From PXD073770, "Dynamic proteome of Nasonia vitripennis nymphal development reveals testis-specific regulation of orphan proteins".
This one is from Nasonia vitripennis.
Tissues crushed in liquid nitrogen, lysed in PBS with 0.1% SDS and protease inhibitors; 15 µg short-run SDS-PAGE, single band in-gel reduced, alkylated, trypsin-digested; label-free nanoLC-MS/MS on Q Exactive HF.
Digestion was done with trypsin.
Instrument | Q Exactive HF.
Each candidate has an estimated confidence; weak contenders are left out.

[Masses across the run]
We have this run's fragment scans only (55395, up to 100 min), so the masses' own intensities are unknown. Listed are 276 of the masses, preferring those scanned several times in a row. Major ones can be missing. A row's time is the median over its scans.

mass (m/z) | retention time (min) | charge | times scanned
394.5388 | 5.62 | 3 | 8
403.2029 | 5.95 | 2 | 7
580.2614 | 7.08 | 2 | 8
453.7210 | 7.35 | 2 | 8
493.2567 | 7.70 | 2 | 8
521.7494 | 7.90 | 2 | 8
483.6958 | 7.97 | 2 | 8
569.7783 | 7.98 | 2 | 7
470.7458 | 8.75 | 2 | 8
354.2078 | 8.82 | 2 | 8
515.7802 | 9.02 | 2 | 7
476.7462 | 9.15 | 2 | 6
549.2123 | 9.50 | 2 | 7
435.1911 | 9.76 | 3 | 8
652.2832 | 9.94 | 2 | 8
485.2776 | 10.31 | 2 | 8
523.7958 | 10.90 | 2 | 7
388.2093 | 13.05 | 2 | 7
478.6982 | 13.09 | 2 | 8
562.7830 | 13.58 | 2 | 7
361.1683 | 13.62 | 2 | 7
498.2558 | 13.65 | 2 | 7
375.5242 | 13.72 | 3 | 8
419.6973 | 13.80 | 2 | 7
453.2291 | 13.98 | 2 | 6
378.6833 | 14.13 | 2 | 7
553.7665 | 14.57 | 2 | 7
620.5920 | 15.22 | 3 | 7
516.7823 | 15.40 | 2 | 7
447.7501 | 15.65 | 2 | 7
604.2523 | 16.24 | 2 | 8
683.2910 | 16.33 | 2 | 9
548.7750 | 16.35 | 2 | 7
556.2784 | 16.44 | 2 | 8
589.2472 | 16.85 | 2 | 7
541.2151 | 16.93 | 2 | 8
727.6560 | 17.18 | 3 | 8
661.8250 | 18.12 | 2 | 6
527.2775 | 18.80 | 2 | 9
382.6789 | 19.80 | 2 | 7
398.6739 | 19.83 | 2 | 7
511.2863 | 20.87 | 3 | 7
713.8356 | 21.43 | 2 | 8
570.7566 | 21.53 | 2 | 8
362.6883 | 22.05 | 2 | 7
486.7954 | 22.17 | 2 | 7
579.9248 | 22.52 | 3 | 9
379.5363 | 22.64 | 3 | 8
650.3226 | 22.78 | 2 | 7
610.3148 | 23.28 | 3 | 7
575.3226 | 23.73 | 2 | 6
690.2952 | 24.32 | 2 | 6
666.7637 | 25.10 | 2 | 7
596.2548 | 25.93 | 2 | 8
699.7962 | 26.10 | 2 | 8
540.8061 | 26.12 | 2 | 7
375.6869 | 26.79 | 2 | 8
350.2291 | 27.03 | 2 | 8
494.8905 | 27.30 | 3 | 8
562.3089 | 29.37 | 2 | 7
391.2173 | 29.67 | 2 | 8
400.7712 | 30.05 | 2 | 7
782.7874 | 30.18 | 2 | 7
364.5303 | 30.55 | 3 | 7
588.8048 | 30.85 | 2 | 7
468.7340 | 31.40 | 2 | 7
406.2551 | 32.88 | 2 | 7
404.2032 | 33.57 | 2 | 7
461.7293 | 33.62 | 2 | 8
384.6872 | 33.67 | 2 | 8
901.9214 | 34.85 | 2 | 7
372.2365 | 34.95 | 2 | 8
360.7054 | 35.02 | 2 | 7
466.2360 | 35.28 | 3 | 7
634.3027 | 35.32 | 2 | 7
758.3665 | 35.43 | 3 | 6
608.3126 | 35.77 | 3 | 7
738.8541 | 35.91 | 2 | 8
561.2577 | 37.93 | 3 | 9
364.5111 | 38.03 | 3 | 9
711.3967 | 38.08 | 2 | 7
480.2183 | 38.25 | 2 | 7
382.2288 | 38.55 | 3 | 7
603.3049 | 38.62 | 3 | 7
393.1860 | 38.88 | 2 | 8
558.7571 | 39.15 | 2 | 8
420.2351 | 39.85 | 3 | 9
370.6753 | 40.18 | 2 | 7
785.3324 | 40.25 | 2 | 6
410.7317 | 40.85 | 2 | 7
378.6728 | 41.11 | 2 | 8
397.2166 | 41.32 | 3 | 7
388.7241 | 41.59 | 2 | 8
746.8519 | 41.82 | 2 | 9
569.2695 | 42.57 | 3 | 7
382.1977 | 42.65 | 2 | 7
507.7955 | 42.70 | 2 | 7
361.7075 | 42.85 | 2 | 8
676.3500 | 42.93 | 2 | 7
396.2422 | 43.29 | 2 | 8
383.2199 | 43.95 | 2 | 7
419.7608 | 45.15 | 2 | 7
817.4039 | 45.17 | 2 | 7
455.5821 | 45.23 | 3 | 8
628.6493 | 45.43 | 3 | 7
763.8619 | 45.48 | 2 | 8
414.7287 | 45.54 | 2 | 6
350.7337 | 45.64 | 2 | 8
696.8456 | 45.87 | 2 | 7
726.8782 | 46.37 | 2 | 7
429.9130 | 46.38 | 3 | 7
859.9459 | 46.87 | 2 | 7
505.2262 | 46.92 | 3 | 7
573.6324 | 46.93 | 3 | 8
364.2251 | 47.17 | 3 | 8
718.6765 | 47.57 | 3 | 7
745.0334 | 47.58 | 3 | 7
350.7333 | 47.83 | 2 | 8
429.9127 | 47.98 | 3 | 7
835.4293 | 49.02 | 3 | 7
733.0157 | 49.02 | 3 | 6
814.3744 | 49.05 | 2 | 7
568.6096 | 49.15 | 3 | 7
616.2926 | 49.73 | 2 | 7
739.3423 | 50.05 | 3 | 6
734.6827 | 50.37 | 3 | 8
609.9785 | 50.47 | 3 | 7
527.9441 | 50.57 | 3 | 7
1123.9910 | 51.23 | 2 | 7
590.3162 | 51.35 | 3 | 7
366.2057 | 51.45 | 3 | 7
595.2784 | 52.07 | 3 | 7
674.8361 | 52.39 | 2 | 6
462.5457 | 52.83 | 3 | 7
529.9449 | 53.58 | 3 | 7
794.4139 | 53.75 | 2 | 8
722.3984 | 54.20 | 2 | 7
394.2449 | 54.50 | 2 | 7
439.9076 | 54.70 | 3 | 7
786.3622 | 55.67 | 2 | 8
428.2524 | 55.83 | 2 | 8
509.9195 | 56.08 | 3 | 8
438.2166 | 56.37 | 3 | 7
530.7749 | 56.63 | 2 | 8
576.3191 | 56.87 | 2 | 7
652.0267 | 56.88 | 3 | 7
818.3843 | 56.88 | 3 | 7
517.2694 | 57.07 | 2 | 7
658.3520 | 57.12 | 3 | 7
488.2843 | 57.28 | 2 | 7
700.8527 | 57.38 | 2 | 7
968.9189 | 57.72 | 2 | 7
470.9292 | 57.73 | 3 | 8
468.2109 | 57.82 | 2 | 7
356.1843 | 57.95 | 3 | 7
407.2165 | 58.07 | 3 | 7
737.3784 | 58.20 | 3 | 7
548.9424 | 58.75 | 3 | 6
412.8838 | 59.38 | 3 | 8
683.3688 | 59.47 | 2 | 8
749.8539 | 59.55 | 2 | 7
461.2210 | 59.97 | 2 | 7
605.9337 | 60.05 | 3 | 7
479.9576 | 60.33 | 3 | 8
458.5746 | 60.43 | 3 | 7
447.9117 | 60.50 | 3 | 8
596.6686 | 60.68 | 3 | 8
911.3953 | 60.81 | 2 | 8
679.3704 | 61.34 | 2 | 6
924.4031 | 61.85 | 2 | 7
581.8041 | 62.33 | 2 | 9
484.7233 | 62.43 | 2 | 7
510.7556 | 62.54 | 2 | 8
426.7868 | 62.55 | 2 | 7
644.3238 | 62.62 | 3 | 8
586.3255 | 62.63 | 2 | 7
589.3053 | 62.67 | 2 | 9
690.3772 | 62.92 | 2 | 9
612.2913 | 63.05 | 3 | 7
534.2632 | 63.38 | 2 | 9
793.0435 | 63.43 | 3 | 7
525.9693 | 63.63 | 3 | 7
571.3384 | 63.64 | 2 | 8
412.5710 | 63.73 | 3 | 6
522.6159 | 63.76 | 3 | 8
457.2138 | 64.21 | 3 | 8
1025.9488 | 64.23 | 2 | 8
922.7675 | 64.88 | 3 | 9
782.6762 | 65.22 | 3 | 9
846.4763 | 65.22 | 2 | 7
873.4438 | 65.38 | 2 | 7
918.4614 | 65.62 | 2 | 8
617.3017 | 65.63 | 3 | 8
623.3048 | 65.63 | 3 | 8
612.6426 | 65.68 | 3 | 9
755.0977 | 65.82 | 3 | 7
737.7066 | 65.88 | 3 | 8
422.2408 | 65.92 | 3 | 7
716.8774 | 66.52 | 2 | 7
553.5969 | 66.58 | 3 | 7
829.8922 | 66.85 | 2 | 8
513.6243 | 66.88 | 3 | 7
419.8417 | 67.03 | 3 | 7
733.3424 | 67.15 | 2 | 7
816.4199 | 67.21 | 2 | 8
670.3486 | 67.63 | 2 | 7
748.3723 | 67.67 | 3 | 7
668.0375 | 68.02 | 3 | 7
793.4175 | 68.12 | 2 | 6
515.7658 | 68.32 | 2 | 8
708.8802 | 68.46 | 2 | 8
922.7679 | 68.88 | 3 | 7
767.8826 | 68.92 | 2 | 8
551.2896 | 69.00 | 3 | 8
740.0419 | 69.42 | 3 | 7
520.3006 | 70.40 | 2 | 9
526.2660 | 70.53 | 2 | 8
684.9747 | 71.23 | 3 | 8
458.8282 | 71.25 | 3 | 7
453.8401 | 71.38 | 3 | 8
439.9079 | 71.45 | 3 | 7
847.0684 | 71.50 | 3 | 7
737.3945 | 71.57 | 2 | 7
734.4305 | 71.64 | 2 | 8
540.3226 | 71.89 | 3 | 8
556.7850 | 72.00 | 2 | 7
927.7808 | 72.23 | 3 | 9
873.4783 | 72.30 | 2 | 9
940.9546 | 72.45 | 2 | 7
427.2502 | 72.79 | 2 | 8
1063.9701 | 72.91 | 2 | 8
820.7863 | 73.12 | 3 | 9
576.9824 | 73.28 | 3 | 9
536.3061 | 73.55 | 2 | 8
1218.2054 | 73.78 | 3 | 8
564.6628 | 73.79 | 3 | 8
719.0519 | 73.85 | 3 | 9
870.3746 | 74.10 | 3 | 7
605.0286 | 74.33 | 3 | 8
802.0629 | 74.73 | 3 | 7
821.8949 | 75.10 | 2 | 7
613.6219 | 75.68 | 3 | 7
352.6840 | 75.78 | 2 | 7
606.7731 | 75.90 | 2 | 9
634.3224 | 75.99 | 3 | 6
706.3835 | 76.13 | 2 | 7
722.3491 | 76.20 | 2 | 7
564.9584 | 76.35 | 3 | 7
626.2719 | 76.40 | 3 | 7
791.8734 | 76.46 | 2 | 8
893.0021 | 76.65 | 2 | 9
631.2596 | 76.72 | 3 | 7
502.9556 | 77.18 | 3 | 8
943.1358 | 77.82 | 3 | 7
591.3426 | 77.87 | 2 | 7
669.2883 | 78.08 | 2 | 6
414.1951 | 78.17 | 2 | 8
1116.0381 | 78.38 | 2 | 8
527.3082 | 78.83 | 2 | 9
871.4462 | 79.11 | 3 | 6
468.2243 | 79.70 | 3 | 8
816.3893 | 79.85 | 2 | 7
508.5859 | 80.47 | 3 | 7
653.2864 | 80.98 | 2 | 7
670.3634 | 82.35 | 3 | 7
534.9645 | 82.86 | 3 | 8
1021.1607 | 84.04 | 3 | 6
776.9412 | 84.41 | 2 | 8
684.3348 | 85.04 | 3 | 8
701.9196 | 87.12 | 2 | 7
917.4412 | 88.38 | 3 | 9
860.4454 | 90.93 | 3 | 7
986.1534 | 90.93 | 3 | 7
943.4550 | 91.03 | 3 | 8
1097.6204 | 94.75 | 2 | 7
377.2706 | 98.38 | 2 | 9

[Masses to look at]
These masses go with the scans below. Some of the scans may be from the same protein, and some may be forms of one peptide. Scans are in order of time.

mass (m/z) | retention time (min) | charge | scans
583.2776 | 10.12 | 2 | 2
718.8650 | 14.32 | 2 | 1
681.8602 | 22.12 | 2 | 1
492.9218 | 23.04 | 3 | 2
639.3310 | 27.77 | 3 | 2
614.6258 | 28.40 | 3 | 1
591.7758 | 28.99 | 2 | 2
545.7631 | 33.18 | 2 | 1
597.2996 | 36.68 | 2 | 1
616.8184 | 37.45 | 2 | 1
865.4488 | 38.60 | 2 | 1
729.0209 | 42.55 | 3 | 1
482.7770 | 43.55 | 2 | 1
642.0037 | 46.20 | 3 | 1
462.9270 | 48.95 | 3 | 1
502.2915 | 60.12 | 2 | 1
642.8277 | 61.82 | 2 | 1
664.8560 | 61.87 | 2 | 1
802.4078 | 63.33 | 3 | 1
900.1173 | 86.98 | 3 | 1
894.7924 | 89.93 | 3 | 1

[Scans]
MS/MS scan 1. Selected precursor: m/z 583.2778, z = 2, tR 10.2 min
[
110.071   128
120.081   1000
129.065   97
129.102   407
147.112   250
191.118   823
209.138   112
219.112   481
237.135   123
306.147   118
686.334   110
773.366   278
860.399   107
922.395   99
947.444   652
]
Peak identities:
147.112	y1 +K
686.334	y6
773.366	y7 +S
860.399	y8 +S
947.444	y9 +S
219.112	b2 +FA
306.147	b3 +S
129.102	y1-H2O
191.118	a2
110.071	immonium H
120.081	immonium F
Plausible peptides:
- FASSSSDHTVK: very strong

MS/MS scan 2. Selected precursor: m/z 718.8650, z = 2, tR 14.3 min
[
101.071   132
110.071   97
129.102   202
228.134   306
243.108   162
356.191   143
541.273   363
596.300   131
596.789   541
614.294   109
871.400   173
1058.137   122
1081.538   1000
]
Peak identities:
614.294	y5
871.400	y7 +EQ
1081.538	y9 +PI
541.273	y9^2
228.134	b2 +IN
356.191	b3 +Q
596.789	y10-NH3^2
243.108	int NQ
101.071	immonium Q
110.071	immonium H
Plausible peptides:
- INQPIEQHNTSR: strong

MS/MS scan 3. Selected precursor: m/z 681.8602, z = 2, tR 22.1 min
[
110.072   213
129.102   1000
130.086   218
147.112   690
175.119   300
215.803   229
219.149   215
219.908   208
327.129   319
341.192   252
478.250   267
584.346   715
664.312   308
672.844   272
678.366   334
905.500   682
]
Peak identities:
147.112	y1 +K
341.192	y3 +HG
478.250	y4 +H
678.366	y6 +SI
905.500	y8 +NL
129.102	y1-H2O
130.086	y1-NH3
327.129	b3-H2O
110.072	immonium H
Plausible peptides:
- ETNLNLSIHHGK: strong

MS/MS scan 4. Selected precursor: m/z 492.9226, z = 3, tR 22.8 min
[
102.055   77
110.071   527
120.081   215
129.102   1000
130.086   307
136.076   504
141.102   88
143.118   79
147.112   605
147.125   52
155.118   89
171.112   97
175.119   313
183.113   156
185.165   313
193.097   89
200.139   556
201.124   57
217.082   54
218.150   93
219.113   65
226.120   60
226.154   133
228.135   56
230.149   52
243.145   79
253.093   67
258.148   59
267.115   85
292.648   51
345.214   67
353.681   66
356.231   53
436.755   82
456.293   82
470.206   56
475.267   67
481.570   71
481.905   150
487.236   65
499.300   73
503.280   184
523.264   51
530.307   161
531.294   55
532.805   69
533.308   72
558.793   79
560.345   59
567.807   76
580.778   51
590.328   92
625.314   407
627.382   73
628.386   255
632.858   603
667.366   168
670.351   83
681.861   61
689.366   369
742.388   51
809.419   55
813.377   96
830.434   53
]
Peak identities:
147.112	y1 +K
218.150	y2 +A
560.345	y5 +IQT
503.280	y9^2
567.807	y10^2 +E
625.314	y11^2 +D
681.861	y12^2 +I
228.135	b2 +NI
129.102	y1-H2O
130.086	y1-NH3
201.124	y2-NH3
558.793	y10-H2O^2
200.139	a2
102.055	immonium E
Plausible peptides:
- NIDESTKEIQTAK: very strong

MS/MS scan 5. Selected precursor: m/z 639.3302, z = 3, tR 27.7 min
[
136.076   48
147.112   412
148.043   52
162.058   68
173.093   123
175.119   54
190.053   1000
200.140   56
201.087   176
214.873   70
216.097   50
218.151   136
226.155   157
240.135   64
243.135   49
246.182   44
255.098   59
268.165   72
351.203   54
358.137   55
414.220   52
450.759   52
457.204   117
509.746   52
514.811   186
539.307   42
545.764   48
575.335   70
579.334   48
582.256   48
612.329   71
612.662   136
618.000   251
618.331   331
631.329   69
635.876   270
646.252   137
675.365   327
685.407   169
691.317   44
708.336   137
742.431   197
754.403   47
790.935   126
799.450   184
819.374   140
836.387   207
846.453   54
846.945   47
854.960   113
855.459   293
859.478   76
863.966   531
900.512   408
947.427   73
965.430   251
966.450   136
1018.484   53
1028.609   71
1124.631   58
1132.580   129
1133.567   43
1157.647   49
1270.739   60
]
Peak identities:
147.112	y1 +K
246.182	y2 +V
675.365	y7
900.512	y9 +PK
450.759	y9^2
1028.609	y10 +K
514.811	y10^2
1157.647	y11 +E
579.334	y11^2
1270.739	y12 +L
635.876	y12^2
685.407	y13^2 +V
742.431	y14^2 +N
799.450	y15^2 +N
863.966	y16^2 +E
190.053	b1 +[Acetyl]-M[Oxidation]
646.252	b5
790.935	y15-NH3^2
854.960	y16-H2O^2
855.459	y16-NH3^2
255.098	b2-CH4SO
582.256	b5-CH4SO
162.058	a1
618.000	precursor-CH4SO^3
226.155	int KP
243.135	int LE
358.137	int ENN
457.204	int ENNV
618.331	precursor-CH4SO^3 13C
Plausible peptides:
- [Acetyl]-M[Oxidation]ENNVLEKPKPSSASVK: very strong
Further peaks fit a co-eluting peptide: EAIEQQNDGFK (2+), giving b2 201.087, y3 351.203, y6 708.336, y7 836.387, y8 965.430

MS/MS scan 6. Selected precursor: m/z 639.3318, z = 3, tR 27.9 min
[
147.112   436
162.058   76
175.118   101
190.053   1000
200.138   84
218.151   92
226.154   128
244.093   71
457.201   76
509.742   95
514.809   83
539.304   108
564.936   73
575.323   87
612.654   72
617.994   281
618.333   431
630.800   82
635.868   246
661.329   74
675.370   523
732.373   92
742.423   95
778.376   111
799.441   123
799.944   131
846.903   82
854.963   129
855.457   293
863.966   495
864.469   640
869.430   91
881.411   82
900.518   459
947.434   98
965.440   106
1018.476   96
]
Same precursor as scan 5 and at about the same time. Recurring here: that scan's y1, y7, y9, y10^2, y12^2, y14^2, y15^2 and y16^2.
Peak identities:
147.112	y1 +K
675.370	y7
900.518	y9 +PK
514.809	y10^2 +K
635.868	y12^2 +LE
742.423	y14^2 +NV
799.441	y15^2 +N
863.966	y16^2 +E
190.053	b1 +[Acetyl]-M[Oxidation]
854.963	y16-H2O^2
855.457	y16-NH3^2
661.329	b11-NH3^2
162.058	a1
617.994	precursor-CH4SO^3
226.154	int KP
244.093	int EN
457.201	int ENNV
618.333	precursor-CH4SO^3 13C
799.944	y15^2 13C
864.469	y16^2 13C
Plausible peptides:
- [Acetyl]-M[Oxidation]ENNVLEKPKPSSASVK: very strong

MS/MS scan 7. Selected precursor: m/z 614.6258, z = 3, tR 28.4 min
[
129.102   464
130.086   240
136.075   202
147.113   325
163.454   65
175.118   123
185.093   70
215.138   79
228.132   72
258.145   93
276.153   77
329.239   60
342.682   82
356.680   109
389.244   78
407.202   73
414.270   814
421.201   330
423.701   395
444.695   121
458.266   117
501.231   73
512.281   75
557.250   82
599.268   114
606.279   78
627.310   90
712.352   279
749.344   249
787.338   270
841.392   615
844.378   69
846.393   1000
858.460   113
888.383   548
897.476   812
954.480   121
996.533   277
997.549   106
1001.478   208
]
Peak identities:
147.113	y1 +K
276.153	y2 +E
512.281	y4 +HV
627.310	y5 +D
787.338	y6 +C[Carbamidomethyl]
888.383	y7 +T
444.695	y7^2
1001.478	y8 +L
501.231	y8^2
599.268	b5
712.352	b6 +L
356.680	b6^2
841.392	b7 +E
421.201	b7^2
954.480	b8 +L
129.102	y1-H2O
130.086	y1-NH3
258.145	y2-H2O
557.250	y9-NH3^2
215.138	int LT
Plausible peptides:
- C[Carbamidomethyl]QRPGLELTC[Carbamidomethyl]DHVEK: very strong

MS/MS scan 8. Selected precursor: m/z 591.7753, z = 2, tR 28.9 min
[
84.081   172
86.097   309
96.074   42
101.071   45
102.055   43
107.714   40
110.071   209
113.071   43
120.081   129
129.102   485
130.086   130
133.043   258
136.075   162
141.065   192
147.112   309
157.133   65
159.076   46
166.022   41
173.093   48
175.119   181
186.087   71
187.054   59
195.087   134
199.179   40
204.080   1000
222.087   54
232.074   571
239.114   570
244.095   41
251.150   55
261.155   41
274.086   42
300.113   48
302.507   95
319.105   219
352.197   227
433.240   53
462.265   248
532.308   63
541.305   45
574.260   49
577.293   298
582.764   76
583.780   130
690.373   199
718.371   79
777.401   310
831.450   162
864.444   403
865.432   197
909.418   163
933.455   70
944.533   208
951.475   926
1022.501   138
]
Peak identities:
175.119	y1 +R
462.265	y4 +SSL
577.293	y5 +D
690.373	y6 +L
777.401	y7 +S
864.444	y8 +S
951.475	y9 +S
1022.501	y10 +A
232.074	b2 +C[Carbamidomethyl]A
319.105	b3 +S
933.455	y9-H2O
133.043	a1
204.080	a2
582.764	precursor-H2O^2
141.065	int AS-H2O
159.076	int AS
86.097	immonium L/I
Plausible peptides:
- C[Carbamidomethyl]ASSSLDSSLR: very strong

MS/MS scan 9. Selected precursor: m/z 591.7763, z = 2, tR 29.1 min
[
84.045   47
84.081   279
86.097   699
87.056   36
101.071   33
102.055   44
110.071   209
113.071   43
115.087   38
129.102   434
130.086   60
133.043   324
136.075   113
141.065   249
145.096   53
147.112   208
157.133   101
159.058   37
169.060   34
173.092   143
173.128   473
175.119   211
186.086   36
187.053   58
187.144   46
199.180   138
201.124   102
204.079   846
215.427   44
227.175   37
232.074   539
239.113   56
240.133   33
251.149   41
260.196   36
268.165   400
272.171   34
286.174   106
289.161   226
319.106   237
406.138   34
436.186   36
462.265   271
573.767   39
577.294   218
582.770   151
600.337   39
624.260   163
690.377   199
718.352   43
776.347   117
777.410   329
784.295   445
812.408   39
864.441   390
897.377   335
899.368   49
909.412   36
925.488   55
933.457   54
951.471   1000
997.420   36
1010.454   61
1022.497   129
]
Same precursor as scan 8 and at about the same time. Shared peaks include scan 8's b3, y1, y4, y5, y6, y7, y8 and y9.
Peak identities:
175.119	y1 +R
462.265	y4 +SSL
577.294	y5 +D
690.377	y6 +L
777.410	y7 +S
864.441	y8 +S
951.471	y9 +S
232.074	b2 +C[Carbamidomethyl]A
319.106	b3 +S
406.138	b4 +S
933.457	y9-H2O
133.043	a1
204.079	a2
582.770	precursor-H2O^2
173.128	int SL-CO
201.124	int SL
86.097	immonium L/I
Plausible peptides:
- C[Carbamidomethyl]ASSSLDSSLR: very strong

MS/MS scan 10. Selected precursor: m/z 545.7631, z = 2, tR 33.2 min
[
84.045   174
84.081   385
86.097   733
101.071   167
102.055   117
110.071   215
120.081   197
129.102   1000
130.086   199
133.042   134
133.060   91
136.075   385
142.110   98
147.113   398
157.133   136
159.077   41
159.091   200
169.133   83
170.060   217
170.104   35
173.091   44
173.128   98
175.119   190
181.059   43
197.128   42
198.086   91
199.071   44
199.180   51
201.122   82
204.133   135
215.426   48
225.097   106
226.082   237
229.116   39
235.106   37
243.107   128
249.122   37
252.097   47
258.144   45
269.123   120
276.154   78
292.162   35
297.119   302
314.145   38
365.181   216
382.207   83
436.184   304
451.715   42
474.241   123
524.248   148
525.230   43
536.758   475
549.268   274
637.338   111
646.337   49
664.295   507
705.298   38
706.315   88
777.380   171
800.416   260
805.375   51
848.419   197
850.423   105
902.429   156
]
Peak identities:
147.113	y1 +K
276.154	y2 +E
436.184	y3 +C[Carbamidomethyl]
549.268	y4 +I
664.295	y5 +D
777.380	y6 +L
848.419	y7 +A
243.107	b2 +QN
314.145	b3 +A
129.102	y1-H2O
130.086	y1-NH3
258.144	y2-H2O
225.097	b2-H2O
226.082	b2-NH3
297.119	b3-NH3
524.248	b5-H2O
525.230	b5-NH3
101.071	a1
536.758	precursor-H2O^2
201.122	int LD-CO
229.116	int LD
84.045	immonium E-H2O
84.081	immonium K-NH3
86.097	immonium L/I
102.055	immonium E
133.042	immonium C(cam)
Plausible peptides:
- QNALDIC[Carbamidomethyl]EK: very strong

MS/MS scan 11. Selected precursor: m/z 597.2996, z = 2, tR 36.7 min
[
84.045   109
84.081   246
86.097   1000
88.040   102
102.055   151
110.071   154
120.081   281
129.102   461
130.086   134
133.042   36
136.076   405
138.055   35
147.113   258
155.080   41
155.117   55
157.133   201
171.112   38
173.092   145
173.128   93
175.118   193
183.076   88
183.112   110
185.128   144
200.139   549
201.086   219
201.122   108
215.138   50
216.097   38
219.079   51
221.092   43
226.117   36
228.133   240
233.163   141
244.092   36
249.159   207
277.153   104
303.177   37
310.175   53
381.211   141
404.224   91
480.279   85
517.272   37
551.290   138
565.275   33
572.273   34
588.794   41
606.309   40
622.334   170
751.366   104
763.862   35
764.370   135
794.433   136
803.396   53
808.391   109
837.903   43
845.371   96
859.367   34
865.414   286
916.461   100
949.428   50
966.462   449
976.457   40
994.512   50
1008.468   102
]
Peak identities:
175.118	y1 +R
303.177	y2 +Q
404.224	y3 +T
551.290	y4 +F
622.334	y5 +A
751.366	y6 +E
865.414	y7 +N
966.462	y8 +T
228.133	b2 +NL
572.273	b5 +TNE
949.428	y8-NH3
200.139	a2
588.794	precursor-NH3^2
215.138	int LT
216.097	int TN
244.092	int NE
84.045	immonium E-H2O
86.097	immonium L/I
102.055	immonium E
120.081	immonium F
Plausible peptides:
- NLTNEAFTQR: very strong
Further peaks fit a co-eluting peptide: EAAENSLVAYK (2+), giving y1 147.113, b2 201.086, y2 310.175, y3 381.211, y4 480.279, y7 794.433, y9 994.512

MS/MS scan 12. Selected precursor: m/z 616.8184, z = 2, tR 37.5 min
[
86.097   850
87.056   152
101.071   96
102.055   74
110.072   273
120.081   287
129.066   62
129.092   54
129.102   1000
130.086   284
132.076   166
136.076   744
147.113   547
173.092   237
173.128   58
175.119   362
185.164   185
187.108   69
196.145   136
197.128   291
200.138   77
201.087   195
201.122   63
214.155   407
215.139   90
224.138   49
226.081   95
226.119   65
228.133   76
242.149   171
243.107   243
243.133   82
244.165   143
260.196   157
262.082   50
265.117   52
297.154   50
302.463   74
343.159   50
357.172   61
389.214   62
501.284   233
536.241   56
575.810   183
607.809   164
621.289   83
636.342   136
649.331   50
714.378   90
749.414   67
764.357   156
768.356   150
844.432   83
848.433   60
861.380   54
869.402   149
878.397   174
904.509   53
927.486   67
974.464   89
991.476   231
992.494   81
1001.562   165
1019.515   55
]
Peak identities:
147.113	y1 +K
389.214	y3 +NQ
536.241	y4 +M[Oxidation]
649.331	y5 +L
764.357	y6 +D
878.397	y7 +N
991.476	y8 +I
242.149	b2 +QI
844.432	b7
129.102	y1-H2O
130.086	y1-NH3
861.380	y7-NH3
927.486	y8-CH4SO
974.464	y8-NH3
224.138	b2-H2O
101.071	a1
214.155	a2
607.809	precursor-H2O^2
343.159	int IND
86.097	immonium L/I
87.056	immonium N
Plausible peptides:
- QIINDLM[Oxidation]NQK: very strong

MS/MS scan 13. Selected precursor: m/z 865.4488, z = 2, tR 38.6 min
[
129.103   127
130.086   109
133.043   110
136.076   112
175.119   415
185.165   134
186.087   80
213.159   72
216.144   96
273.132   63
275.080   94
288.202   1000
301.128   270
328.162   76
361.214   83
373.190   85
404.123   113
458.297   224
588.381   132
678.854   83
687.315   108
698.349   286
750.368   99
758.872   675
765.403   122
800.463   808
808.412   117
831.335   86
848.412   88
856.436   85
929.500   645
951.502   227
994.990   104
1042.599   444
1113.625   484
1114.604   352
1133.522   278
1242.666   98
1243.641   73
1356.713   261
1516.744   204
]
Peak identities:
175.119	y1 +R
361.214	y3 +SV
588.381	y5 +KV
800.463	y7 +PD
929.500	y8 +E
1042.599	y9 +I
1113.625	y10 +A
1242.666	y11 +E
1356.713	y12 +N
678.854	y12^2
1516.744	y13 +C[Carbamidomethyl]
758.872	y13^2
808.412	y14^2 +V
213.159	b2 +IV
373.190	b3 +C[Carbamidomethyl]
687.315	b6 +NEA
750.368	y13-NH3^2
185.165	a2
856.436	precursor-NH3^2
275.080	int C[Carbamidomethyl]N
404.123	int C[Carbamidomethyl]NE
133.043	immonium C(cam)
Plausible peptides:
- IVC[Carbamidomethyl]NEAIEPDKVSVR selected as M+1: very strong

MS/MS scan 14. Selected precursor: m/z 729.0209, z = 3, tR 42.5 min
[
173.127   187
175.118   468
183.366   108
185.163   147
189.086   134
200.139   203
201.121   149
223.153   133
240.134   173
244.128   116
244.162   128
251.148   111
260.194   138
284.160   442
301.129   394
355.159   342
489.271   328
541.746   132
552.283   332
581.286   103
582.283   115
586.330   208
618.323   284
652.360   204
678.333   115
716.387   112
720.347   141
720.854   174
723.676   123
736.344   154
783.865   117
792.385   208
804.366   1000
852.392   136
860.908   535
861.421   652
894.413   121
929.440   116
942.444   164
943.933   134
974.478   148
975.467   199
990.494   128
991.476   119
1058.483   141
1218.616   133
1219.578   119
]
Peak identities:
175.118	y1 +R
489.271	y4 +NSL
618.323	y5 +E
990.494	y8 +EDK
552.283	y9^2 +L
1218.616	y10 +D
678.333	y11^2 +H
792.385	y13^2 +ID
860.908	y14^2 +H
942.444	y15^2 +Y
189.086	b2 +ST
541.746	b9^2
783.865	y13-NH3^2
852.392	y14-NH3^2
284.160	b3-H2O
Plausible peptides:
- STLYHIDHDLEDKENSLR: very strong

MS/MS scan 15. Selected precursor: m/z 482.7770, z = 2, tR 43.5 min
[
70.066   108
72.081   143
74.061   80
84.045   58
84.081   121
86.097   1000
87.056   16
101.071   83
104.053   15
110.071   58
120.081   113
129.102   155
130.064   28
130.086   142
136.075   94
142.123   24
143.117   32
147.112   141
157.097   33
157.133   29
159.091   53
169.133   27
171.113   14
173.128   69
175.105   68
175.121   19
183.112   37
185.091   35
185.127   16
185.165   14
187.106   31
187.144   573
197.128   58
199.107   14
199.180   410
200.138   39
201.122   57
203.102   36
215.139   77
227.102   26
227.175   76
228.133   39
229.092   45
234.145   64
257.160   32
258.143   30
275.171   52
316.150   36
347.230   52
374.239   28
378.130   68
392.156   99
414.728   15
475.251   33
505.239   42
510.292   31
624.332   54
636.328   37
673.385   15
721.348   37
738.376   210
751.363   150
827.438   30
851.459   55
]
Peak identities:
147.112	y1 +K
234.145	y2 +S
347.230	y3 +L
510.292	y4 +Y
624.332	y5 +N
738.376	y6 +N
851.459	y7 +L
227.175	b2 +LL
129.102	y1-H2O
130.086	y1-NH3
721.348	y6-NH3
199.180	a2
173.128	int LS-CO
183.112	int LS-H2O
200.138	int LN-CO
201.122	int LS
228.133	int LN
229.092	int NN
392.156	int NNY
505.239	int LNNY
84.081	immonium K-NH3
86.097	immonium L/I
87.056	immonium N
136.075	immonium Y
Plausible peptides:
- LLNNYLSK: very strong

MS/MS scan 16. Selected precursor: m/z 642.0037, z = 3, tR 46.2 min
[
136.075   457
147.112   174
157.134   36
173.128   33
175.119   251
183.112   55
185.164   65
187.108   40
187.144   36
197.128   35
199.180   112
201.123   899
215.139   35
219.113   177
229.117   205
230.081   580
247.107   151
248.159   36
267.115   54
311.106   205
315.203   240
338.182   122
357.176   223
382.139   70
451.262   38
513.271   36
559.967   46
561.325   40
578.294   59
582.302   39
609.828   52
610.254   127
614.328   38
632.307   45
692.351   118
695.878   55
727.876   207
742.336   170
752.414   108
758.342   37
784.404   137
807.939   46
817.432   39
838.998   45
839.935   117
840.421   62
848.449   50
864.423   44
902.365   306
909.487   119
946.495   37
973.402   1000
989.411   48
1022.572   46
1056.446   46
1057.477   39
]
Peak identities:
147.112	y1 +K
315.203	y3 +PA
909.487	y8
1022.572	y9 +L
561.325	y10^2 +V
692.351	y12^2 +M[Oxidation]D
727.876	y13^2 +A
784.404	y14^2 +L
848.449	y15^2 +Q
229.117	b2 +DI
357.176	b3 +Q
609.828	y11-H2O^2
695.878	y13-CH4SO^2
752.414	y14-CH4SO^2
839.935	y15-NH3^2
201.123	a2
Plausible peptides:
- DIQLAM[Oxidation]DVLNSQHKPAK: very strong

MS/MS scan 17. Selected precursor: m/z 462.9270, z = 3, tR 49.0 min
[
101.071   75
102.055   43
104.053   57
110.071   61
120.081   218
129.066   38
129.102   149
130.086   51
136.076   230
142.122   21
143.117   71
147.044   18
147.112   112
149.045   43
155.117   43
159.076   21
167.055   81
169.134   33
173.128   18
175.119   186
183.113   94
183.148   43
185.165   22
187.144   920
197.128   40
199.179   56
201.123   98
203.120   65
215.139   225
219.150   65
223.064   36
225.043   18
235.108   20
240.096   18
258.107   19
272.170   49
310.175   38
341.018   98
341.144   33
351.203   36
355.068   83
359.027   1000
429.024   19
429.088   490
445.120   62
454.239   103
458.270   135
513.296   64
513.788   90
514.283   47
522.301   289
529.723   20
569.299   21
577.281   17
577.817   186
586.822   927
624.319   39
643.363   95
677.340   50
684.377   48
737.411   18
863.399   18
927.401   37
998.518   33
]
Peak identities:
175.119	y1 +R
351.203	y5^2
458.270	y7^2 +TI
522.301	y8^2 +Q
586.822	y9^2 +E
643.363	y10^2 +L
215.139	b2 +TL
684.377	y5-NH3
513.296	y8-H2O^2
513.788	y8-NH3^2
577.817	y9-H2O^2
197.128	b2-H2O
187.144	a2
240.096	int EQ-H2O
258.107	int EQ
101.071	immonium Q
102.055	immonium E
Plausible peptides:
- TLEQTIEQIRR: very strong

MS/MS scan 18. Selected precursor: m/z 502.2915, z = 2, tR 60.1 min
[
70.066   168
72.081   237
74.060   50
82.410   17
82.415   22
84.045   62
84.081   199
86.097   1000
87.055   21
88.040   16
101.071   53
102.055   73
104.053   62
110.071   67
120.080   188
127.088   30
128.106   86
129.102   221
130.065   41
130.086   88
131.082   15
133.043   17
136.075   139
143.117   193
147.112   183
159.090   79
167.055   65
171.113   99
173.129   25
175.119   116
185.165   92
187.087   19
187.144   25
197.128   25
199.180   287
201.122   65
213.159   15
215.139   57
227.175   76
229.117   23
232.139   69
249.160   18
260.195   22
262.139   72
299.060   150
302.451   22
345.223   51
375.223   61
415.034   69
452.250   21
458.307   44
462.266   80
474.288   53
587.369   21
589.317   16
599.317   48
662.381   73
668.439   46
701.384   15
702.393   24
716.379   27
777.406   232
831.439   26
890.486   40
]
Peak identities:
175.119	y1 +R
462.266	y4 +SSL
662.381	y6 +SL
777.406	y7 +D
890.486	y8 +L
227.175	b2 +LL
716.379	b7
199.180	a2
86.097	immonium L/I
88.040	immonium D
Plausible peptides:
- LLDSLSSLR: strong

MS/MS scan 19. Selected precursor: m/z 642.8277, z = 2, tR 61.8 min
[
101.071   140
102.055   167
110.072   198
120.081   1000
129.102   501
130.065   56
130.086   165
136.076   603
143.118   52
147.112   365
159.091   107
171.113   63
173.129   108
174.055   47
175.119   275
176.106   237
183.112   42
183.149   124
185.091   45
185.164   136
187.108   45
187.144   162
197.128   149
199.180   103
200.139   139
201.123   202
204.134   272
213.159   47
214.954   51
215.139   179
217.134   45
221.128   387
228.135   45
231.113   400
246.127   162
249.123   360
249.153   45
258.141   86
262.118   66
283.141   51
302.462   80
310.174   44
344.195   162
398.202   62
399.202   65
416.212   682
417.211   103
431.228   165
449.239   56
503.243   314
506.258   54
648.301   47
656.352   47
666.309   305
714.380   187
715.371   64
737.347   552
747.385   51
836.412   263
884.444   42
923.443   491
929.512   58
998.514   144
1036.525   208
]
Peak identities:
147.112	y1 +K
204.134	y2 +G
416.212	y4 +PD
503.243	y5 +S
666.309	y6 +Y
737.347	y7 +A
836.412	y8 +V
923.443	y9 +S
1036.525	y10 +L
249.123	b2 +FT
449.239	b4 +LS
129.102	y1-H2O
130.086	y1-NH3
187.108	y2-NH3
398.202	y4-H2O
648.301	y6-H2O
231.113	b2-H2O
344.195	b3-H2O
431.228	b4-H2O
221.128	a2
143.118	int VA-CO
171.113	int VA
173.129	int LS-CO
183.112	int LS-H2O
185.091	int SP
187.144	int TL-CO
197.128	int TL-H2O
201.123	int LS
215.139	int TL
120.081	immonium F
136.076	immonium Y
Plausible peptides:
- FTLSVAYSPDGK: very strong

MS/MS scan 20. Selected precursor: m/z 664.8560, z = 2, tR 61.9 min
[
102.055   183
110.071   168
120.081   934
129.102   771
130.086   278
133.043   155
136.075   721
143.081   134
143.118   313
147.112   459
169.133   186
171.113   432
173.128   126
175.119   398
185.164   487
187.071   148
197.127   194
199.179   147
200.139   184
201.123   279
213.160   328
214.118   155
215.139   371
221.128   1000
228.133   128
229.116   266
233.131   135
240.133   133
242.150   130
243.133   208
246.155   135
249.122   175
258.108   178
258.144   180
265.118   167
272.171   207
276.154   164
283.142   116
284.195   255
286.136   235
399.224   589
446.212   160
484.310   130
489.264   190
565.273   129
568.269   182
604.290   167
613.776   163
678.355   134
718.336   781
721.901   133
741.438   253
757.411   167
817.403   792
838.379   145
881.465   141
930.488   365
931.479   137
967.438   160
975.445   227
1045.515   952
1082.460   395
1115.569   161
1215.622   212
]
Peak identities:
147.112	y1 +K
276.154	y2 +E
489.264	y4 +NV
604.290	y5 +D
718.336	y6 +N
817.403	y7 +V
930.488	y8 +L
1045.515	y9 +D
1215.622	y11 +GI
171.113	b2 +LG
284.195	b3 +I
399.224	b4 +D
129.102	y1-H2O
130.086	y1-NH3
258.144	y2-H2O
143.118	a2
102.055	immonium E
Plausible peptides:
- LGIDLVNDNVEK: very strong

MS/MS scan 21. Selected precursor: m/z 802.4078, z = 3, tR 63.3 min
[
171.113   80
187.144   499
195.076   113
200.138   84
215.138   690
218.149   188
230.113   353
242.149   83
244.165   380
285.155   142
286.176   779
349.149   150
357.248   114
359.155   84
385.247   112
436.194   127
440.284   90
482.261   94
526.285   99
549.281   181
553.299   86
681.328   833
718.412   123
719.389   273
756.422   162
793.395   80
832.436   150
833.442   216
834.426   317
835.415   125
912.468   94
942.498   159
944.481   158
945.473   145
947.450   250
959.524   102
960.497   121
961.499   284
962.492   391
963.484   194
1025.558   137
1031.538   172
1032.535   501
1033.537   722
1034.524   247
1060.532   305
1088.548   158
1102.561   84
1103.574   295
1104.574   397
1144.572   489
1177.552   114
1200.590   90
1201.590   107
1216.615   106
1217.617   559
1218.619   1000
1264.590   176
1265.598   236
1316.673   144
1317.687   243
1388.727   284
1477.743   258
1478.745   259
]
Peak identities:
244.165	y2 +PK
440.284	y4 +PV
756.422	y7 +STQ
942.498	y8 +W
1217.617	y10 +QF
1477.743	y12 +PY
1088.548	y18^2
230.113	b2 +TQ
359.155	b3 +E
1200.590	y10-NH3
1201.590	y10-NH3 13C
1478.745	y12 13C
Plausible peptides:
- TQEEALQKPYQFWSTQPVPK: very strong
Further peaks fit a co-eluting peptide: TLAVNAAQDATDLVAK (2+), giving b2 215.138, y2 218.149, b3 286.176, y8 832.436, y9 960.497, y10 1031.538, y12 1216.615

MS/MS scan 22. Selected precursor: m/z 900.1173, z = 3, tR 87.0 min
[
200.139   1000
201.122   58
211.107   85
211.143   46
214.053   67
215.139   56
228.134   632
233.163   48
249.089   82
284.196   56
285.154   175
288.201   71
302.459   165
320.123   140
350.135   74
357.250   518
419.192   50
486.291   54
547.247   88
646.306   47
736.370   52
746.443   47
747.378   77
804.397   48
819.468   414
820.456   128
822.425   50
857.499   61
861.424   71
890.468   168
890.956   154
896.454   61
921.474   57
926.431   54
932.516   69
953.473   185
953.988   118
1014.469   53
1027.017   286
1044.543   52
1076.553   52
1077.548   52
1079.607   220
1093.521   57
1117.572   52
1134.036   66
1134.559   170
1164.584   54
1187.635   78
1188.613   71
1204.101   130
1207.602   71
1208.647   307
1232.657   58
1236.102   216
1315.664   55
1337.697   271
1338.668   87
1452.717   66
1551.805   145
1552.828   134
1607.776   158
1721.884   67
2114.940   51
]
Peak identities:
357.250	y3 +PLK
486.291	y4 +E
746.443	y6 +FL
1232.657	y10
1607.776	y13 +DLM[Oxidation]
804.397	y13^2
896.454	y15^2 +AL
953.473	y16^2 +N
1027.017	y17^2 +F
1076.553	y18^2 +V
1207.602	y20^2 +FD
1236.102	y21^2 +G
228.134	b2 +NL
285.154	b3 +G
547.247	b5 +FD
1204.101	y21-CH4SO^2
211.107	b2-NH3
200.139	a2
211.143	int PL
320.123	int GFD
419.192	int GFDV
Plausible peptides:
- NLGFDVFNALDLM[Oxidation]DNKEFLEPLK: very strong

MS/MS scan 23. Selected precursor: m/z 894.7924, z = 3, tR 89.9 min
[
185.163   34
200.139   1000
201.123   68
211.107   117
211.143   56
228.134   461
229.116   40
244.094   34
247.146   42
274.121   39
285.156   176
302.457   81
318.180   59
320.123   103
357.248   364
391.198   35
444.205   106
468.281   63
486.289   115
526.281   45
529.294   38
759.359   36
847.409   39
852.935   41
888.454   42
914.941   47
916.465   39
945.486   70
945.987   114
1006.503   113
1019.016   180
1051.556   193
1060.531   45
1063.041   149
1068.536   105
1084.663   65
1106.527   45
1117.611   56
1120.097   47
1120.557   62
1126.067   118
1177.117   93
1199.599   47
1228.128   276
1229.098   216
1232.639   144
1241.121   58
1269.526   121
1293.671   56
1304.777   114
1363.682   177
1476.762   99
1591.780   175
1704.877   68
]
Compared with scan 22, the neutral mass is about 15.97 Da lighter. Shared peaks include scan 22's b2, b3, y3, y4 and y10. Shifted by that mass, divided by the ion's charge: that scan's y13 to 1591.780, y15^2 to 888.454, y16^2 to 945.486, y17^2 to 1019.016, y20^2 to 1199.599.
Peak identities:
357.248	y3 +PLK
486.289	y4 +E
1117.611	y9
1232.639	y10 +D
1363.682	y11 +M
1476.762	y12 +L
1591.780	y13 +D
1704.877	y14 +L
852.935	y14^2
888.454	y15^2 +A
945.486	y16^2 +N
1019.016	y17^2 +F
1068.536	y18^2 +V
1126.067	y19^2 +D
1199.599	y20^2 +F
1228.128	y21^2 +G
228.134	b2 +NL
285.156	b3 +G
468.281	y4-H2O
211.107	b2-NH3
200.139	a2
201.123	int LD-CO
211.143	int PL
229.116	int LD
318.180	int LGF
320.123	int GFD
945.987	y16^2 13C
Plausible peptides:
- NLGFDVFNALDLMDNKEFLEPLK: very strong

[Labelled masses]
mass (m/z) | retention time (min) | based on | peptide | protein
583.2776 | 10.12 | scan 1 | FASSSSDHTVK | WD repeat-containing protein 61 (A0A7M7LMB8)
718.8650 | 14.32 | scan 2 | INQPIEQHNTSR | Tektin (A0A7M7H5I6)
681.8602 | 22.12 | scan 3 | ETNLNLSIHHGK | Tektin (A0A7M7H5I6)
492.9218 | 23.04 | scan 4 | NIDESTKEIQTAK | Tektin (A0A7M7H5I6)
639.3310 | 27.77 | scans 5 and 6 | [Acetyl]-M[Oxidation]ENNVLEKPKPSSASVK | Glycylpeptide N-tetradecanoyltransferase (A0A7M7QFJ6)
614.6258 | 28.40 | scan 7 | C[Carbamidomethyl]QRPGLELTC[Carbamidomethyl]DHVEK | Tektin (A0A7M7H5I6)
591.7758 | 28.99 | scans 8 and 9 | C[Carbamidomethyl]ASSSLDSSLR | WD repeat-containing protein 61 (A0A7M7LMB8)
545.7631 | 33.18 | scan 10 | QNALDIC[Carbamidomethyl]EK | Tektin (A0A7M7H5I6)
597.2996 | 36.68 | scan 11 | NLTNEAFTQR | Tektin (A0A7M7H5I6)
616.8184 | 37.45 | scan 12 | QIINDLM[Oxidation]NQK | Tektin (A0A7M7H5I6)
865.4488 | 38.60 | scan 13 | IVC[Carbamidomethyl]NEAIEPDKVSVR selected as M+1 | Glycylpeptide N-tetradecanoyltransferase (A0A7M7QFJ6)
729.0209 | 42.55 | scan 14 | STLYHIDHDLEDKENSLR | Tektin (A0A7M7H5I6)
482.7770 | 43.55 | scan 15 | LLNNYLSK | Glycylpeptide N-tetradecanoyltransferase (A0A7M7QFJ6)
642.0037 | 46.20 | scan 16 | DIQLAM[Oxidation]DVLNSQHKPAK | Glycylpeptide N-tetradecanoyltransferase (A0A7M7QFJ6)
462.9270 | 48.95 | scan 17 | TLEQTIEQIRR | Tektin (A0A7M7H5I6)
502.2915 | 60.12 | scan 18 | LLDSLSSLR | Tektin (A0A7M7H5I6)
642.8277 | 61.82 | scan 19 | FTLSVAYSPDGK | WD repeat-containing protein 61 (A0A7M7LMB8)
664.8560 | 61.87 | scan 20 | LGIDLVNDNVEK | Tektin (A0A7M7H5I6)
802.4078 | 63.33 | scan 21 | TQEEALQKPYQFWSTQPVPK | Glycylpeptide N-tetradecanoyltransferase (A0A7M7QFJ6)
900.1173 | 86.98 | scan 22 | NLGFDVFNALDLM[Oxidation]DNKEFLEPLK | Glycylpeptide N-tetradecanoyltransferase (A0A7M7QFJ6)
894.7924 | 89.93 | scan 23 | NLGFDVFNALDLMDNKEFLEPLK | Glycylpeptide N-tetradecanoyltransferase (A0A7M7QFJ6)

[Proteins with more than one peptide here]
- Scans 1, 8, 9 and 19: 3 peptides of WD repeat-containing protein 61 (100113839, A0A7M7LMB8). These scans cover residues 96-106, 168-179 and 265-275 of its 324 residues.
- Scans 2, 3, 4, 7, 10, 11, 12, 14, 17, 18 and 20: 11 peptides of Tektin (100117356, A0A7M7H5I6). These scans cover residues 7-18, 110-127, 136-147, 166-176, 179-196, 206-217, 237-249, 261-280 and 334-348 of its 415 residues.
- Scans 5, 6, 13, 15, 16, 21, 22 and 23: 6 peptides of Glycylpeptide N-tetradecanoyltransferase (A0A7M7QFJ6). These scans cover residues 1-17, 87-123, 128-142, 348-355 and 441-463 of its 493 residues.